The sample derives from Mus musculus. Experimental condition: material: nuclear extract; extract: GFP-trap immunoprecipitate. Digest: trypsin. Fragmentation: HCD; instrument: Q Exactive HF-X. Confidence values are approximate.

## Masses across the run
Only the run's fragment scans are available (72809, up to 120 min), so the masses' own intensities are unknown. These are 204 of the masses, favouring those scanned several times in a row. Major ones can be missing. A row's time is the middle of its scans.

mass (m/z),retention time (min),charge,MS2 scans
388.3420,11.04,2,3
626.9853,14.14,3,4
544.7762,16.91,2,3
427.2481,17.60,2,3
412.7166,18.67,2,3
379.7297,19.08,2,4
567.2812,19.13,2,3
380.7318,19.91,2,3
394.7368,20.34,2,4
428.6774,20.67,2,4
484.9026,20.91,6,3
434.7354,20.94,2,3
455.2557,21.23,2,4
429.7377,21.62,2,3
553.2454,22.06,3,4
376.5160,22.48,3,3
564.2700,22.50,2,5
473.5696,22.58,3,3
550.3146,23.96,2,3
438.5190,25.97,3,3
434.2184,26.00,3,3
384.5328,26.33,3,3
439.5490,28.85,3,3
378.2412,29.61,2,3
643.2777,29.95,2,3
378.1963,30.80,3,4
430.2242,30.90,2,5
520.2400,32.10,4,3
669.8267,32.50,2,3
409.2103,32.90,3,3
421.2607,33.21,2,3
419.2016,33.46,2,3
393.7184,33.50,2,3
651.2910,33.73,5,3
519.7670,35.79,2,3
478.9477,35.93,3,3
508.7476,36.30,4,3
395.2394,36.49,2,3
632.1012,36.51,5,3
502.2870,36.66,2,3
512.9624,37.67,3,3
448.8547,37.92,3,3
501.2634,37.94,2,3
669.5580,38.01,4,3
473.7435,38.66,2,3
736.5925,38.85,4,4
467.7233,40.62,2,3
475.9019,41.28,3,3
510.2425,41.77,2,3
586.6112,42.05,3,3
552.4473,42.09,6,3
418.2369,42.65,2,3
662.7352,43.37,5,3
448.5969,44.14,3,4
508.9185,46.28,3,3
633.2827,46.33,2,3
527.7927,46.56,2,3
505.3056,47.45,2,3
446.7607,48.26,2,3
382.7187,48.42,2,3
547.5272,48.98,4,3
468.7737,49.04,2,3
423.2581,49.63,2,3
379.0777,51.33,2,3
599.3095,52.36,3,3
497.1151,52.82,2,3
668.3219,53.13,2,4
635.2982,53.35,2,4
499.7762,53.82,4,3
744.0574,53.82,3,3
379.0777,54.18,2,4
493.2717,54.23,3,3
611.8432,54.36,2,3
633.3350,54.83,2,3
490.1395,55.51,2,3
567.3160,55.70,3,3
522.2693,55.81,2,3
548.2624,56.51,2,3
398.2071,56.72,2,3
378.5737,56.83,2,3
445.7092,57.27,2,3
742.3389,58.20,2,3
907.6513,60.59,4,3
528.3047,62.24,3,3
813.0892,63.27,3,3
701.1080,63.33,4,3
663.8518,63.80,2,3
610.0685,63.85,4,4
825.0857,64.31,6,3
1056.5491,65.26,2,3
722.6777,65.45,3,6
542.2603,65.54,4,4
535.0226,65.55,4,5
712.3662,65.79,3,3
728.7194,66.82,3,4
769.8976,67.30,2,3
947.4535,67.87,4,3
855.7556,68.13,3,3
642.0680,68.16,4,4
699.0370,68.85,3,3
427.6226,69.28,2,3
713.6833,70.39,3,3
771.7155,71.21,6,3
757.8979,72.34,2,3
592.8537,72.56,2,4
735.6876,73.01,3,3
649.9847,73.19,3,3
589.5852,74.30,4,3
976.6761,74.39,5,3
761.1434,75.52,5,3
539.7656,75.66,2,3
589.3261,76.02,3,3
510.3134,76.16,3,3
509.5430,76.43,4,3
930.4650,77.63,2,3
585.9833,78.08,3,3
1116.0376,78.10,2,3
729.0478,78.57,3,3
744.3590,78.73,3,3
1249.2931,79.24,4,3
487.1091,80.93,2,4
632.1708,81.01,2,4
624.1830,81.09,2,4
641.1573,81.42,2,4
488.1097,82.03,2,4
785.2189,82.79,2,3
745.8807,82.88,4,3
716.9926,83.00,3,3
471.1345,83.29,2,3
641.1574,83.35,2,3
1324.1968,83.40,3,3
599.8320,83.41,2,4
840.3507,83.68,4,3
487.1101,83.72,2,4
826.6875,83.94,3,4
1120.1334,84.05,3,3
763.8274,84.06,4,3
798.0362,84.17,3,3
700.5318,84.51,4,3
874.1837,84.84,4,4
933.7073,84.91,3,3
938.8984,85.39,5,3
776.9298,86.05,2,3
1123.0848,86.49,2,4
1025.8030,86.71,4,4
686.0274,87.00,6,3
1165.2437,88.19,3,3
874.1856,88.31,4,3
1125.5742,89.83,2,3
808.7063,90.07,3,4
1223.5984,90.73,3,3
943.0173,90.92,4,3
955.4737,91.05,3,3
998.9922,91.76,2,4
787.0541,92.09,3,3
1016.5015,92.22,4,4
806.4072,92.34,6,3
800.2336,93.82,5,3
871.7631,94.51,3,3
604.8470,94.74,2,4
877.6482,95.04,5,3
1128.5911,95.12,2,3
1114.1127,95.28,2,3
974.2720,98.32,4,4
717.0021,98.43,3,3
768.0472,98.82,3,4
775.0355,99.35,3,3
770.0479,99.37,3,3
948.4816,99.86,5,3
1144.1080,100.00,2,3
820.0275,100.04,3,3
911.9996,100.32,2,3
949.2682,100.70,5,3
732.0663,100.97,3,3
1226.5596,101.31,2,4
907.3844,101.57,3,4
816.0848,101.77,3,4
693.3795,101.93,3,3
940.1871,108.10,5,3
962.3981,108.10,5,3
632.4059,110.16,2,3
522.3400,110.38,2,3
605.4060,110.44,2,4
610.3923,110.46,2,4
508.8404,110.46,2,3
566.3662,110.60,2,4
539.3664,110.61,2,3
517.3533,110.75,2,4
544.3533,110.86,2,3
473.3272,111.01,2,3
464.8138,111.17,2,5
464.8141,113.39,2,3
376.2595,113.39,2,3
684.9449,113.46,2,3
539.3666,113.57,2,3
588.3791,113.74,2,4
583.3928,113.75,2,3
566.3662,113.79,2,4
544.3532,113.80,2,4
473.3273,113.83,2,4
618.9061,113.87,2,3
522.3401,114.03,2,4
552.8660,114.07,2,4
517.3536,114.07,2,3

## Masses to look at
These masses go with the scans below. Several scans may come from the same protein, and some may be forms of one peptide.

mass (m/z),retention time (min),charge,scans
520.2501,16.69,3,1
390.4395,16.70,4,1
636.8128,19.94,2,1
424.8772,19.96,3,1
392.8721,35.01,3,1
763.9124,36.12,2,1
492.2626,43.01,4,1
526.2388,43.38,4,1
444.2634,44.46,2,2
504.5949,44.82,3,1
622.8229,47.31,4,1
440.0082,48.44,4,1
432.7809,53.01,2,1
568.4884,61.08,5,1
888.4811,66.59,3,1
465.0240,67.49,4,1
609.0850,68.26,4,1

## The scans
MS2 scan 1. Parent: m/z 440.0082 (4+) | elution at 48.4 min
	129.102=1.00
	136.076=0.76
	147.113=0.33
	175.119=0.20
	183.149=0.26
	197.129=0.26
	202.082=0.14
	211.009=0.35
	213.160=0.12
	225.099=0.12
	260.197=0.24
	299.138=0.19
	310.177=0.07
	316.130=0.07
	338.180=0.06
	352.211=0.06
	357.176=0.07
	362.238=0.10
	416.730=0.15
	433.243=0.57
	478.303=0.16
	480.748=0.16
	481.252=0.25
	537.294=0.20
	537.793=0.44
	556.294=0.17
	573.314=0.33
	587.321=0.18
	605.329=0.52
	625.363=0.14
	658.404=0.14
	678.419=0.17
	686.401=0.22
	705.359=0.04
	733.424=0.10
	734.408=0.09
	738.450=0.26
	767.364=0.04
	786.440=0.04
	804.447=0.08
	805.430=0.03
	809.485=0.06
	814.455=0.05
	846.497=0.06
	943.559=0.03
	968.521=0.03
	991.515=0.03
Suggested sequence: TFRPAIQPLKPPTYK, probability 0.99
Protein: Small ribosomal subunit protein mS22 (Mrps22, Q9CXW2)
Fragment ions:
ion	m/z
y1-H2O+	129.102
imm(Y)	136.076
y1+	147.113
y2+	310.177
b5+	573.314
y5-H2O+	587.321
y5+	605.329
a6+	658.404
b6+	686.401
y6+	733.424
b7+	814.455
y8+	943.559

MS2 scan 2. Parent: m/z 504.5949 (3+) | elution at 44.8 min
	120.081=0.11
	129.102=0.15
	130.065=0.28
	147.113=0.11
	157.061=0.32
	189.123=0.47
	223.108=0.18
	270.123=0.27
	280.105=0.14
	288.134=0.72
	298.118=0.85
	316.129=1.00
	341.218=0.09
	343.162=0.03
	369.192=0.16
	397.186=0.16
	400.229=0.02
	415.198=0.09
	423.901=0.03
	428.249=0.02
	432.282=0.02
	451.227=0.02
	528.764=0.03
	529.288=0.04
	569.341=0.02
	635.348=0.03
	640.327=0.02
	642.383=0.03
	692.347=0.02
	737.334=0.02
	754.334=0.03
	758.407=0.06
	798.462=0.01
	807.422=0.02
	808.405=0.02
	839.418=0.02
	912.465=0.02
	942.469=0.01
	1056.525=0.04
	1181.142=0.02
Suggested sequence: VDQLGSDDIHTALK, probability 0.90
Protein: AT-rich interactive domain-containing protein 5B (Arid5b, Q8BM75)
Fragment ions:
ion	m/z
y1-H2O+	129.102
y1+	147.113
b3+	343.162
y4+	432.282
y10++	528.764
y5+	569.341
y10+	1056.525

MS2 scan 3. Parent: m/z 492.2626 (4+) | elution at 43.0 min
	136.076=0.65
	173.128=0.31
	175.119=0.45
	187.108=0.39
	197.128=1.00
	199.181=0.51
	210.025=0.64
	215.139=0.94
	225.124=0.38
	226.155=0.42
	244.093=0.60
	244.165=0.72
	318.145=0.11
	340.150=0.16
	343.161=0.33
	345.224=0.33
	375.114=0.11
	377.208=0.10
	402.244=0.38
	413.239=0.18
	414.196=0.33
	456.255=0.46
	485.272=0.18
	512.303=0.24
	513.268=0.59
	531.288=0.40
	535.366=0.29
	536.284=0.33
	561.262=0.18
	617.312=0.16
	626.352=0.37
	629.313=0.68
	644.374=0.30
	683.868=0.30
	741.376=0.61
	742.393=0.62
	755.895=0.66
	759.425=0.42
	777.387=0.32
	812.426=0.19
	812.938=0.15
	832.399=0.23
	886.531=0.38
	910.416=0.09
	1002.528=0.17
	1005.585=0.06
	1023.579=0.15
Compared with scan 2, this peptide measures about 454.26 Da heavier. Shared peaks include that scan's b3+. Shifted by that mass, divided by the ion's charge: scan 2's y4+ to 886.531 (y8+ here), y5+ to 1023.579 (y9+ here), y10++ to 755.895 (y14++ here).
Suggested sequence: VDQLGSDDIHTALKQTPK, probability 0.90
Protein: AT-rich interactive domain-containing protein 5B (Arid5b, Q8BM75)
Fragment ions:
ion	m/z
a2+	187.108
y2-H2O+	226.155
y2+	244.165
b3+	343.161
int GSDD	375.114
int DQLG	414.196
y12+++	456.255
a5+	485.272
y9++	512.303
b5+	513.268
y11++	626.352
y12++	683.868
y14++	755.895
y15++	812.426
y8+	886.531
y9-H2O+	1005.585
y9+	1023.579

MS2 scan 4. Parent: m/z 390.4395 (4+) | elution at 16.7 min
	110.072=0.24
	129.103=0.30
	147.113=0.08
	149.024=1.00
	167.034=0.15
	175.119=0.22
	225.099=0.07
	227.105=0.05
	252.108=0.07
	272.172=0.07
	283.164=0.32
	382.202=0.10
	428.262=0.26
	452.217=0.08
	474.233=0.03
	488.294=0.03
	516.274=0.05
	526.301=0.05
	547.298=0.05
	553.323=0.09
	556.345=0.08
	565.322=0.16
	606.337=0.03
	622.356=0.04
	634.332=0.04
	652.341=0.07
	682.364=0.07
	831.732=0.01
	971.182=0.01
Suggested sequence: HNFEKEQRGEER, probability 0.90
Protein: CWF19-like protein 2 (Cwf19l2, Q8BG79)
Fragment ions:
ion	m/z
imm(H)	110.072
y1+	175.119
b2+	252.108
y7++	452.217
y8++	516.274

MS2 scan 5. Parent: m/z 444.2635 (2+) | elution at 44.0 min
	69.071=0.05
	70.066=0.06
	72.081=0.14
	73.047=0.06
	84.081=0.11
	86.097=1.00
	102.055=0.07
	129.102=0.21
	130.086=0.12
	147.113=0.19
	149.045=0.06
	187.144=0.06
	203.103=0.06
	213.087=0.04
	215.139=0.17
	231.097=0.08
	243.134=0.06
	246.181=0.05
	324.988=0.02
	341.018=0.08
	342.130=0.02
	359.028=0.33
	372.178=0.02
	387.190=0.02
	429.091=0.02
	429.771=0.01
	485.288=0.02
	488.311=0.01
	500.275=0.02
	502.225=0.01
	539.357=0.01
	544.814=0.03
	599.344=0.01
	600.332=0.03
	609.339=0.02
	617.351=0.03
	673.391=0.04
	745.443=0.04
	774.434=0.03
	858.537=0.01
Suggested sequence: ITGLDLQK, probability 0.60; none of these, probability 0.40
Protein: Small ribosomal subunit protein mS22 (Mrps22, Q9CXW2), if the peptide is right
Fragment ions:
ion	m/z
imm(K-NH3)	84.081
imm(L/I)	86.097
y1-H2O+	129.102
y1-NH3+	130.086
y1+	147.113
a2+	187.144
b2+	215.139
int TGLD	387.190
b5+	500.275
y5-NH3+	599.344
y6+	673.391
y7+	774.434

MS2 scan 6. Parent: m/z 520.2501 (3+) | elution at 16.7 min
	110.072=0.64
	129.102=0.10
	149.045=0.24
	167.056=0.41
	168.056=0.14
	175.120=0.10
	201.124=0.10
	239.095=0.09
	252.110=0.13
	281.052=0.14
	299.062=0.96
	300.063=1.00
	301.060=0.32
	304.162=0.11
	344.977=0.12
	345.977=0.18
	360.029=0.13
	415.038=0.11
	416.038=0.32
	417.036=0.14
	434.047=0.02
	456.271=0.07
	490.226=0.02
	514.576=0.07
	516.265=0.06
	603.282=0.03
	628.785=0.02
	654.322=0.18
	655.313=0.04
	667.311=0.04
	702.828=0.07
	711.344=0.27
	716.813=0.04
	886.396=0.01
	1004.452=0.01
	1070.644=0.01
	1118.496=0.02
The same neutral mass as scan 4, at another charge and at about the same time. Recurring here: scan 4's b2+, y1+ and y8++.
Suggested sequence: HNFEKEQRGEER, probability 0.99
Protein: CWF19-like protein 2 (Cwf19l2, Q8BG79)
Fragment ions:
ion	m/z
imm(H)	110.072
y1+	175.120
b2+	252.110
y2+	304.162
y4+	490.226
parent-NH3+++	514.576
y8++	516.265
y10++	654.322
y11-NH3++	702.828
y11++	711.344
y7-NH3+	886.396

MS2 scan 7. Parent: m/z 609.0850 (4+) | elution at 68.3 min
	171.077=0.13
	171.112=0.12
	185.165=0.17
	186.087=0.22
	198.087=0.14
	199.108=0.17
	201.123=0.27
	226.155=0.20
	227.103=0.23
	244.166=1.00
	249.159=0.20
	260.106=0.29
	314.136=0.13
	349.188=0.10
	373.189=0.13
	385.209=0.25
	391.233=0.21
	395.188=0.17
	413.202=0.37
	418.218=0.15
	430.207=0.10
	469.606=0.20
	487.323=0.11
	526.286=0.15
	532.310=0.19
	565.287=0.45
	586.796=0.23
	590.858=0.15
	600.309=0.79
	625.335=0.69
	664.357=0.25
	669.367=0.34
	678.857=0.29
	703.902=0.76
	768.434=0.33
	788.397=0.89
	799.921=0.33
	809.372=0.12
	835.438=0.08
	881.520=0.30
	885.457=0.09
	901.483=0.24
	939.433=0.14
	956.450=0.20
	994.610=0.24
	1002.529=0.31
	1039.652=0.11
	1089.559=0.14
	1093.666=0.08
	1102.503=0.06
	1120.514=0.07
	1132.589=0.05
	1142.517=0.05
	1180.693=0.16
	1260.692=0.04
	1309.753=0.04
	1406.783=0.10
Suggested sequence: GIMQLVGQAEPESVLLVHGEAKK, probability 0.99
Protein: Integrator complex subunit 11 (Ints11, Q9CWS4)
Fragment ions:
ion	m/z
b2+	171.112
int PES	314.136
int IMQ	373.189
int PESV	413.202
b4+	430.207
y13+++	469.606
int PESVL	526.286
y5+	532.310
y11++	590.858
b6-NH3+	625.335
y6+	669.367
y13++	703.902
y7+	768.434
y8+	881.520
y9+	994.610
y10+	1093.666
y11+	1180.693
y12+	1309.753
y13+	1406.783
Probably co-isolated: QSTLYSFFPK (2+), giving y2+ 244.166, y3+ 391.233, y6+ 788.397, y7+ 901.483, y8+ 1002.529, y9+ 1089.559

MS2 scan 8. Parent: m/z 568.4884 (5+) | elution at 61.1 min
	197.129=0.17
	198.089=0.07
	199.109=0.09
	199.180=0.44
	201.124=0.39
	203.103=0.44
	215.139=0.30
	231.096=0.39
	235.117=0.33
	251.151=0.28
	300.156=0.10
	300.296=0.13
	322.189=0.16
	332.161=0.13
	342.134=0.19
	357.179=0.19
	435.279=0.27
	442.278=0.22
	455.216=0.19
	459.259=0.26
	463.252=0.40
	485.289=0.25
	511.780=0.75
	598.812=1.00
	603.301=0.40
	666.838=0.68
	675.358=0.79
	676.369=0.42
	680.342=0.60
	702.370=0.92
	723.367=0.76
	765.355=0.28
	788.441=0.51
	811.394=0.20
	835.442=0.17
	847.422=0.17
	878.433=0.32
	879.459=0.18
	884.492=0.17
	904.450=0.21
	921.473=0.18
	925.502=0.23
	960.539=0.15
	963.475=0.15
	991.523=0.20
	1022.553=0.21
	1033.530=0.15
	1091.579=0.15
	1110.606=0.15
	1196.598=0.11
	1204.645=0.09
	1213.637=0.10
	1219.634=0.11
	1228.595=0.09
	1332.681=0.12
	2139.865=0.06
Suggested sequence: AVSHAHVPSFLADFYSSPHLHSLYR, probability 0.90
Protein: AT-rich interactive domain-containing protein 5B (Arid5b, Q8BM75)
Fragment ions:
ion	m/z
int VP	197.129
int SL	201.124
int PH	235.117
int HL	251.151
int LAD	300.156
int PSF	332.161
y7++	463.252
y8++	511.780
y10++	598.812
b6+	603.301
b13++	666.838
y5+	675.358
y11++	680.342
b7+	702.370
y6+	788.441
y13++	811.394
y7+	925.502
y8+	1022.553
b10+	1033.530
y9-H2O+	1091.579
b13+	1332.681

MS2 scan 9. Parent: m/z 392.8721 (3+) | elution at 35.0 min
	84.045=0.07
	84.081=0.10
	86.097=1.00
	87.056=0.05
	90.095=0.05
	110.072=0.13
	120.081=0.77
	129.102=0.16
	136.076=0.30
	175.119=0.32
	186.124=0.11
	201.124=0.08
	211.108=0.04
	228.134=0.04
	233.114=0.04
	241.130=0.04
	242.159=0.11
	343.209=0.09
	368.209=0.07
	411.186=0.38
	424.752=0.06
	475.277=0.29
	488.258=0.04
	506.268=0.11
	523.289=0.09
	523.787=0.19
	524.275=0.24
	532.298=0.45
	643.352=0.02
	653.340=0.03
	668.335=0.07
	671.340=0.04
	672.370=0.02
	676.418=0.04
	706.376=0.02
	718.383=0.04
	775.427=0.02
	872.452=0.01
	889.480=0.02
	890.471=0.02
Suggested sequence: R[Label:13C(6)15N(4)]EDIFYTSK[Label:13C(6)15N(2)], probability 0.99
Protein: 3-alpha-hydroxysteroid dehydrogenase type 1 (Akr1c14, Q91WT7) (or a close relative)
Fragment ions:
ion	m/z
imm(E-H2O)	84.045
imm(L/I)	86.097
imm(F)	120.081
imm(Y)	136.076
y2+	242.159
y3+	343.209
b3+	411.186
y4-H2O+	488.258
y4+	506.268
b4+	524.275
y5+	653.340
b5+	671.340

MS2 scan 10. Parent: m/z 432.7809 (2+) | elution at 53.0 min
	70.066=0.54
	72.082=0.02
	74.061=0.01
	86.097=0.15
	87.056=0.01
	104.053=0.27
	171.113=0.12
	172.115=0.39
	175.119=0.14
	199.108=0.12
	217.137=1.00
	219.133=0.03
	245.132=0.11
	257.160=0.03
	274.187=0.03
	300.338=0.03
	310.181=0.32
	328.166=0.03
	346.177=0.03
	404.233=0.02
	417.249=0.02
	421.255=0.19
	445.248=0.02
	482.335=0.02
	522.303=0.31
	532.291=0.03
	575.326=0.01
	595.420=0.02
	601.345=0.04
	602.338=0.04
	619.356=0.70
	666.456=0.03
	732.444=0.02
Suggested sequence: TPALIALR[Label:13C(6)15N(4)], probability 0.15; TPALIAIR[Label:13C(6)15N(4)], probability 0.15; none of these, probability 0.70
These differ only by I and L, which have the same mass.
Protein: 3-alpha-hydroxysteroid dehydrogenase type 1 (Akr1c14, Q91WT7) (or a close relative), if the peptide is right
Fragment ions for the leading candidate:
ion	m/z
imm(P)	70.066
a1+	74.061
imm(L/I)	86.097
a2+	171.113
b2+	199.108
y4+	482.335
y5+	595.420
y6+	666.456

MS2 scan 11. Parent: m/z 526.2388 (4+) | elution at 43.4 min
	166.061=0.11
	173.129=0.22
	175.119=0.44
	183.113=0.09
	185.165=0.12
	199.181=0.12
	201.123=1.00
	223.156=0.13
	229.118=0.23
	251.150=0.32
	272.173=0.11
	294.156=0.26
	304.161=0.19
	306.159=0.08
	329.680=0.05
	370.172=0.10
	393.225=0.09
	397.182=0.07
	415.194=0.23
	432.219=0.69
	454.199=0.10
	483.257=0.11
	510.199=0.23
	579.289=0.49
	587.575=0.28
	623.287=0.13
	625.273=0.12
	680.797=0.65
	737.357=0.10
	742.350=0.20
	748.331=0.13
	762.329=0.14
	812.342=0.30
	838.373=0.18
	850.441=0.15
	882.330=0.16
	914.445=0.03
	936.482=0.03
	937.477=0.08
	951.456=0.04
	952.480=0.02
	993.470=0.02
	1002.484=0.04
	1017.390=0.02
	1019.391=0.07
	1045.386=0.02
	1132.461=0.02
Suggested sequence: DLLHNEDRHDDYFQER, probability 0.99
Protein: Cleavage and polyadenylation specificity factor subunit 7 (Cpsf7, Q8BTV2)
Fragment ions:
ion	m/z
y1+	175.119
a2+	201.123
int LH-CO	223.156
b2+	229.118
int LH	251.150
y2+	304.161
y3-NH3+	415.194
y3+	432.219
b11+++	454.199
y4+	579.289
b10++	623.287
y14+++	625.273
b11++	680.797
y5+	742.350
b12++	762.329
y12++	812.342
b8+	993.470

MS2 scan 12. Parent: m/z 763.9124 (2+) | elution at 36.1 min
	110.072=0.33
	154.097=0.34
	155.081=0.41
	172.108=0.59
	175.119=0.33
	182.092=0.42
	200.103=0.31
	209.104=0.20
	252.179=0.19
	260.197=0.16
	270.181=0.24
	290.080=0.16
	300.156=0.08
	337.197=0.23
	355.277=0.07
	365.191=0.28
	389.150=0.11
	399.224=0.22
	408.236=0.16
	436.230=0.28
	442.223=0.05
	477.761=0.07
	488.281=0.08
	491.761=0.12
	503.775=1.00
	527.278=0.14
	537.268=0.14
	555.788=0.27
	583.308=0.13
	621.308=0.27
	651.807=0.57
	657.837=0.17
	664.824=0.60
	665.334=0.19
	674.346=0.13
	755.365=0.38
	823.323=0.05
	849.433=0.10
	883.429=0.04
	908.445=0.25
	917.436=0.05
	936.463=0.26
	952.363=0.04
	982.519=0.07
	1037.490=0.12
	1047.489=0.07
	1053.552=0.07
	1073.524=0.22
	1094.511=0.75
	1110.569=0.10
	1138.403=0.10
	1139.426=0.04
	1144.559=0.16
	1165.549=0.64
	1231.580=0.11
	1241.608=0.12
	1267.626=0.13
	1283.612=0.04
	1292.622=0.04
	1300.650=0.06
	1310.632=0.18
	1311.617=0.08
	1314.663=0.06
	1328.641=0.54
Suggested sequence: VLGLAHSTSGSQEIK, probability 0.90
Protein: AT-rich interactive domain-containing protein 5B (Arid5b, Q8BM75)
Fragment ions:
ion	m/z
imm(H)	110.072
y2+	260.197
b3+	270.181
y10++	537.268
y13++	657.837
y8+	849.433
y9+	936.463
y10+	1073.524
y11+	1144.559
b13+	1267.626
y13+	1314.663

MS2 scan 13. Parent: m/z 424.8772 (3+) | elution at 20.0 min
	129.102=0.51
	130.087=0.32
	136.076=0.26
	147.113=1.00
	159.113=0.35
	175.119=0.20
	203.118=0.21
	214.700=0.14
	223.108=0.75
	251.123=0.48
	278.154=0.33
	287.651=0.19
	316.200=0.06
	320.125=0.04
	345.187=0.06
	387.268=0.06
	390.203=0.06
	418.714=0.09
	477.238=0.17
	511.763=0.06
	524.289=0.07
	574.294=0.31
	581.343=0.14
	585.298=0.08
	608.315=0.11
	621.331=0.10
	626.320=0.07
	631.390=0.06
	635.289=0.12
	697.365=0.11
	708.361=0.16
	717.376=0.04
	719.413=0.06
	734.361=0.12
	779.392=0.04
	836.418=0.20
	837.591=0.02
Suggested sequence: SYSVGASGSSSRK, probability 0.99
Protein: Cleavage and polyadenylation specificity factor subunit 7 (Cpsf7, Q8BTV2)
Fragment ions:
ion	m/z
y1-H2O+	129.102
y1-NH3+	130.087
imm(Y)	136.076
y1+	147.113
a2+	223.108
b3-H2O+	320.125
y8++	390.203
y9++	418.714
y11++	511.763
y6+	621.331
y7+	708.361
y8+	779.392
y9+	836.418

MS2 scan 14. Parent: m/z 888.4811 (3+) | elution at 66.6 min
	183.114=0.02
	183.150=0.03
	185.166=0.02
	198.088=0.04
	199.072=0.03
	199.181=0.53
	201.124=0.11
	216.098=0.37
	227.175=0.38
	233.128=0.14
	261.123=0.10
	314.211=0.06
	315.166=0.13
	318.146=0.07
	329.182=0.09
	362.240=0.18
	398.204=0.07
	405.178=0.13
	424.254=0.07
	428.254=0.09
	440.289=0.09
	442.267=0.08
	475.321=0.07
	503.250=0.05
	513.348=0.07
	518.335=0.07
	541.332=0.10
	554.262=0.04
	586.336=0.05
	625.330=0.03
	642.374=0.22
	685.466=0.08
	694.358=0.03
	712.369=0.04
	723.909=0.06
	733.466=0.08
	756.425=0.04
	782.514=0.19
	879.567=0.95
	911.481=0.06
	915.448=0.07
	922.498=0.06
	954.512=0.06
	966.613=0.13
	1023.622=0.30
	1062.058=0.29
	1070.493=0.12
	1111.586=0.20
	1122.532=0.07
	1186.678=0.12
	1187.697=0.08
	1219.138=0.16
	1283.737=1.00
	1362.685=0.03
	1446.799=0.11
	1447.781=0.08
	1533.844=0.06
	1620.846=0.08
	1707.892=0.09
Suggested sequence: LLSQVSGASLSSSYPYGSPPPLISKK, probability 0.99
Protein: AT-rich interactive domain-containing protein 5B (Arid5b, Q8BM75)
Fragment ions:
ion	m/z
int LS-H2O	183.114
int SQ-H2O	198.088
a2+	199.181
int LS	201.124
int SQ	216.098
b2+	227.175
int YP-CO	233.128
int YP	261.123
b3+	314.211
int SQV	315.166
int PYG	318.146
int LSQ	329.182
y3+	362.240
int PYGS	405.178
b4-H2O+	424.254
int LSQV	428.254
y8++	440.289
b4+	442.267
y4+	475.321
int PPPLI	518.335
b5+	541.332
y12++	642.374
y6+	685.466
y13++	723.909
b8+	756.425
y7+	782.514
y8+	879.567
y18++	954.512
y9+	966.613
y10+	1023.622
y21++	1062.058
y22++	1111.586
y11+	1186.678
y24++	1219.138
y12+	1283.737
b14-H2O+	1362.685
y13+	1446.799
y14+	1533.844
y15+	1620.846
y16+	1707.892

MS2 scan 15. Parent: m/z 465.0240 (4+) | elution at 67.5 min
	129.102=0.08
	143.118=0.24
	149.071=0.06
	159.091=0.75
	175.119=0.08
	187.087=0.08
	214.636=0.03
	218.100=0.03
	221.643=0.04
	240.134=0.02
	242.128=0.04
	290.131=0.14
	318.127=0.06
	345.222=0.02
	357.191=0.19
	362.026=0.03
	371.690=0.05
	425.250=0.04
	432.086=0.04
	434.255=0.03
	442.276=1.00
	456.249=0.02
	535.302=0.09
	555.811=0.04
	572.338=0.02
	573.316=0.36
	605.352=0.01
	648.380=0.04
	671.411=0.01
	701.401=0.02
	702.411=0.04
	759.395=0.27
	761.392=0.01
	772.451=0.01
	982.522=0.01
Suggested sequence: KENGLRDILAVLTMKR, probability 0.90
Protein: Heat shock 70 kDa protein 14 (Hspa14, Q99M31)
Fragment ions:
ion	m/z
y1+	175.119
b2-H2O+	240.134
y3+	434.255
y4+	535.302
b10++	555.811
b11++	605.352
y5+	648.380
Probably co-isolated: GLWMPLGR (2+), giving y3+ 345.222, b3+ 357.191, y4+ 442.276, y5+ 573.316, y6+ 759.395

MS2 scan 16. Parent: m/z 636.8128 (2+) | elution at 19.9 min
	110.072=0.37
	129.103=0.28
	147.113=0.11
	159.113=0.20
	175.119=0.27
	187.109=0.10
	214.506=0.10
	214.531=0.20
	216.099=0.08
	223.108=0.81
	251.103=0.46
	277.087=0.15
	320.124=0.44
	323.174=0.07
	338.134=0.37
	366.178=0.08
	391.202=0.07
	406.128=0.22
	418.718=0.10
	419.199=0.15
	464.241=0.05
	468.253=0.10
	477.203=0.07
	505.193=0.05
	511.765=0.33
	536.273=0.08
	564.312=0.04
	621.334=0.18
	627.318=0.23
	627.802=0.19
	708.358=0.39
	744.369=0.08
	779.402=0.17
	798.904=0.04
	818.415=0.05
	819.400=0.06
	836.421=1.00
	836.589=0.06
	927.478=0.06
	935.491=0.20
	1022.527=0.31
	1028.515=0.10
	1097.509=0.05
Same neutral mass as scan 13, at another charge and at about the same time. Recurring here: that scan's y1+, y6+, y7+, y8+, y9+, y9++ and y11++.
Suggested sequence: SYSVGASGSSSRK, probability 0.99
Protein: Cleavage and polyadenylation specificity factor subunit 7 (Cpsf7, Q8BTV2)
Fragment ions:
ion	m/z
y1-H2O+	129.103
y1+	147.113
int SV-CO	159.113
int SV	187.109
int GAS	216.099
a2+	223.108
b2+	251.103
b3-H2O+	320.124
b3+	338.134
y9++	418.718
b4-H2O+	419.199
y10++	468.253
y11++	511.765
y5+	564.312
y6+	621.334
parent-H2O++	627.802
y7+	708.358
y8+	779.402
y9-H2O+	818.415
y9-NH3+	819.400
y9+	836.421
y10+	935.491
y11+	1022.527

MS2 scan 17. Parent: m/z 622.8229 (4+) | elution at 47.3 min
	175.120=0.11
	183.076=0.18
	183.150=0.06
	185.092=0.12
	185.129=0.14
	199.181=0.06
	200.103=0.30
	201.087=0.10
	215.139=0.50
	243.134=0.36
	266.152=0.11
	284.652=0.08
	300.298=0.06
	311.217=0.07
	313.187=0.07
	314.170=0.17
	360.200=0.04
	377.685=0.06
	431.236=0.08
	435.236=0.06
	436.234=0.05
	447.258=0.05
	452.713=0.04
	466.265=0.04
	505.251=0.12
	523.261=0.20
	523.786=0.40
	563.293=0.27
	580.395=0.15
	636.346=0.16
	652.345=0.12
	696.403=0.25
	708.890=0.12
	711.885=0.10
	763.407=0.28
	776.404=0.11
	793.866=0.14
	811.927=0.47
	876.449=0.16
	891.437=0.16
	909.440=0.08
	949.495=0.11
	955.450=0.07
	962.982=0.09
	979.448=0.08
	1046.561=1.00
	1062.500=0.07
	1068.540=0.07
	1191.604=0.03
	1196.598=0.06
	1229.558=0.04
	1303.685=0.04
Suggested sequence: HQLGSLADSYILKQETQEGKDK, probability 0.90
Protein: AT-rich interactive domain-containing protein 5B (Arid5b, Q8BM75)
Fragment ions:
ion	m/z
y11+++	435.236
b4+	436.234
y4+	447.258
b5-H2O+	505.251
b5+	523.261
b6+	636.346
y11++	652.345
y12++	708.890
y15++	891.437
b9+	909.440
y9+	1062.500
y11+	1303.685

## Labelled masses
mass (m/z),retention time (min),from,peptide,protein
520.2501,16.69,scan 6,HNFEKEQRGEER,Cwf19l2
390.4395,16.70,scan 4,HNFEKEQRGEER,Cwf19l2
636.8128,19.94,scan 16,SYSVGASGSSSRK,Cpsf7
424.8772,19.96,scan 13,SYSVGASGSSSRK,Cpsf7
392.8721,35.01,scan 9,R[Label:13C(6)15N(4)]EDIFYTSK[Label:13C(6)15N(2)],Akr1c14 (or a close relative)
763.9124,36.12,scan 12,VLGLAHSTSGSQEIK,Arid5b
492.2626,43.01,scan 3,VDQLGSDDIHTALKQTPK,Arid5b
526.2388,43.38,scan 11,DLLHNEDRHDDYFQER,Cpsf7
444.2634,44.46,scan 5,ITGLDLQK (uncertain),"Mrps22, if the peptide is right"
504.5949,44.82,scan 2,VDQLGSDDIHTALK,Arid5b
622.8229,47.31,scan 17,HQLGSLADSYILKQETQEGKDK,Arid5b
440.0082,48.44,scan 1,TFRPAIQPLKPPTYK,Mrps22
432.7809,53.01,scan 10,TPALIALR[Label:13C(6)15N(4)] (only a guess),"Akr1c14 (or a close relative), if the peptide is right"
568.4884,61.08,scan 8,AVSHAHVPSFLADFYSSPHLHSLYR,Arid5b
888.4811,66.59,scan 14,LLSQVSGASLSSSYPYGSPPPLISKK,Arid5b
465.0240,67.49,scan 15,KENGLRDILAVLTMKR,Hspa14
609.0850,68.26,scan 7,GIMQLVGQAEPESVLLVHGEAKK,Ints11

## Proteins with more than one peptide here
- Scans 2, 3, 8, 12, 14 and 17: 6 peptides of AT-rich interactive domain-containing protein 5B (Arid5b, Q8BM75). These scans cover residues 630-647, 695-720, 791-812, 818-842 and 921-935 of its 1188 residues.
- Scans 11, 13 and 16: 2 peptides of Cleavage and polyadenylation specificity factor subunit 7 (Cpsf7, Q8BTV2). These scans cover residues 407-419 and 440-455 of its 471 residues.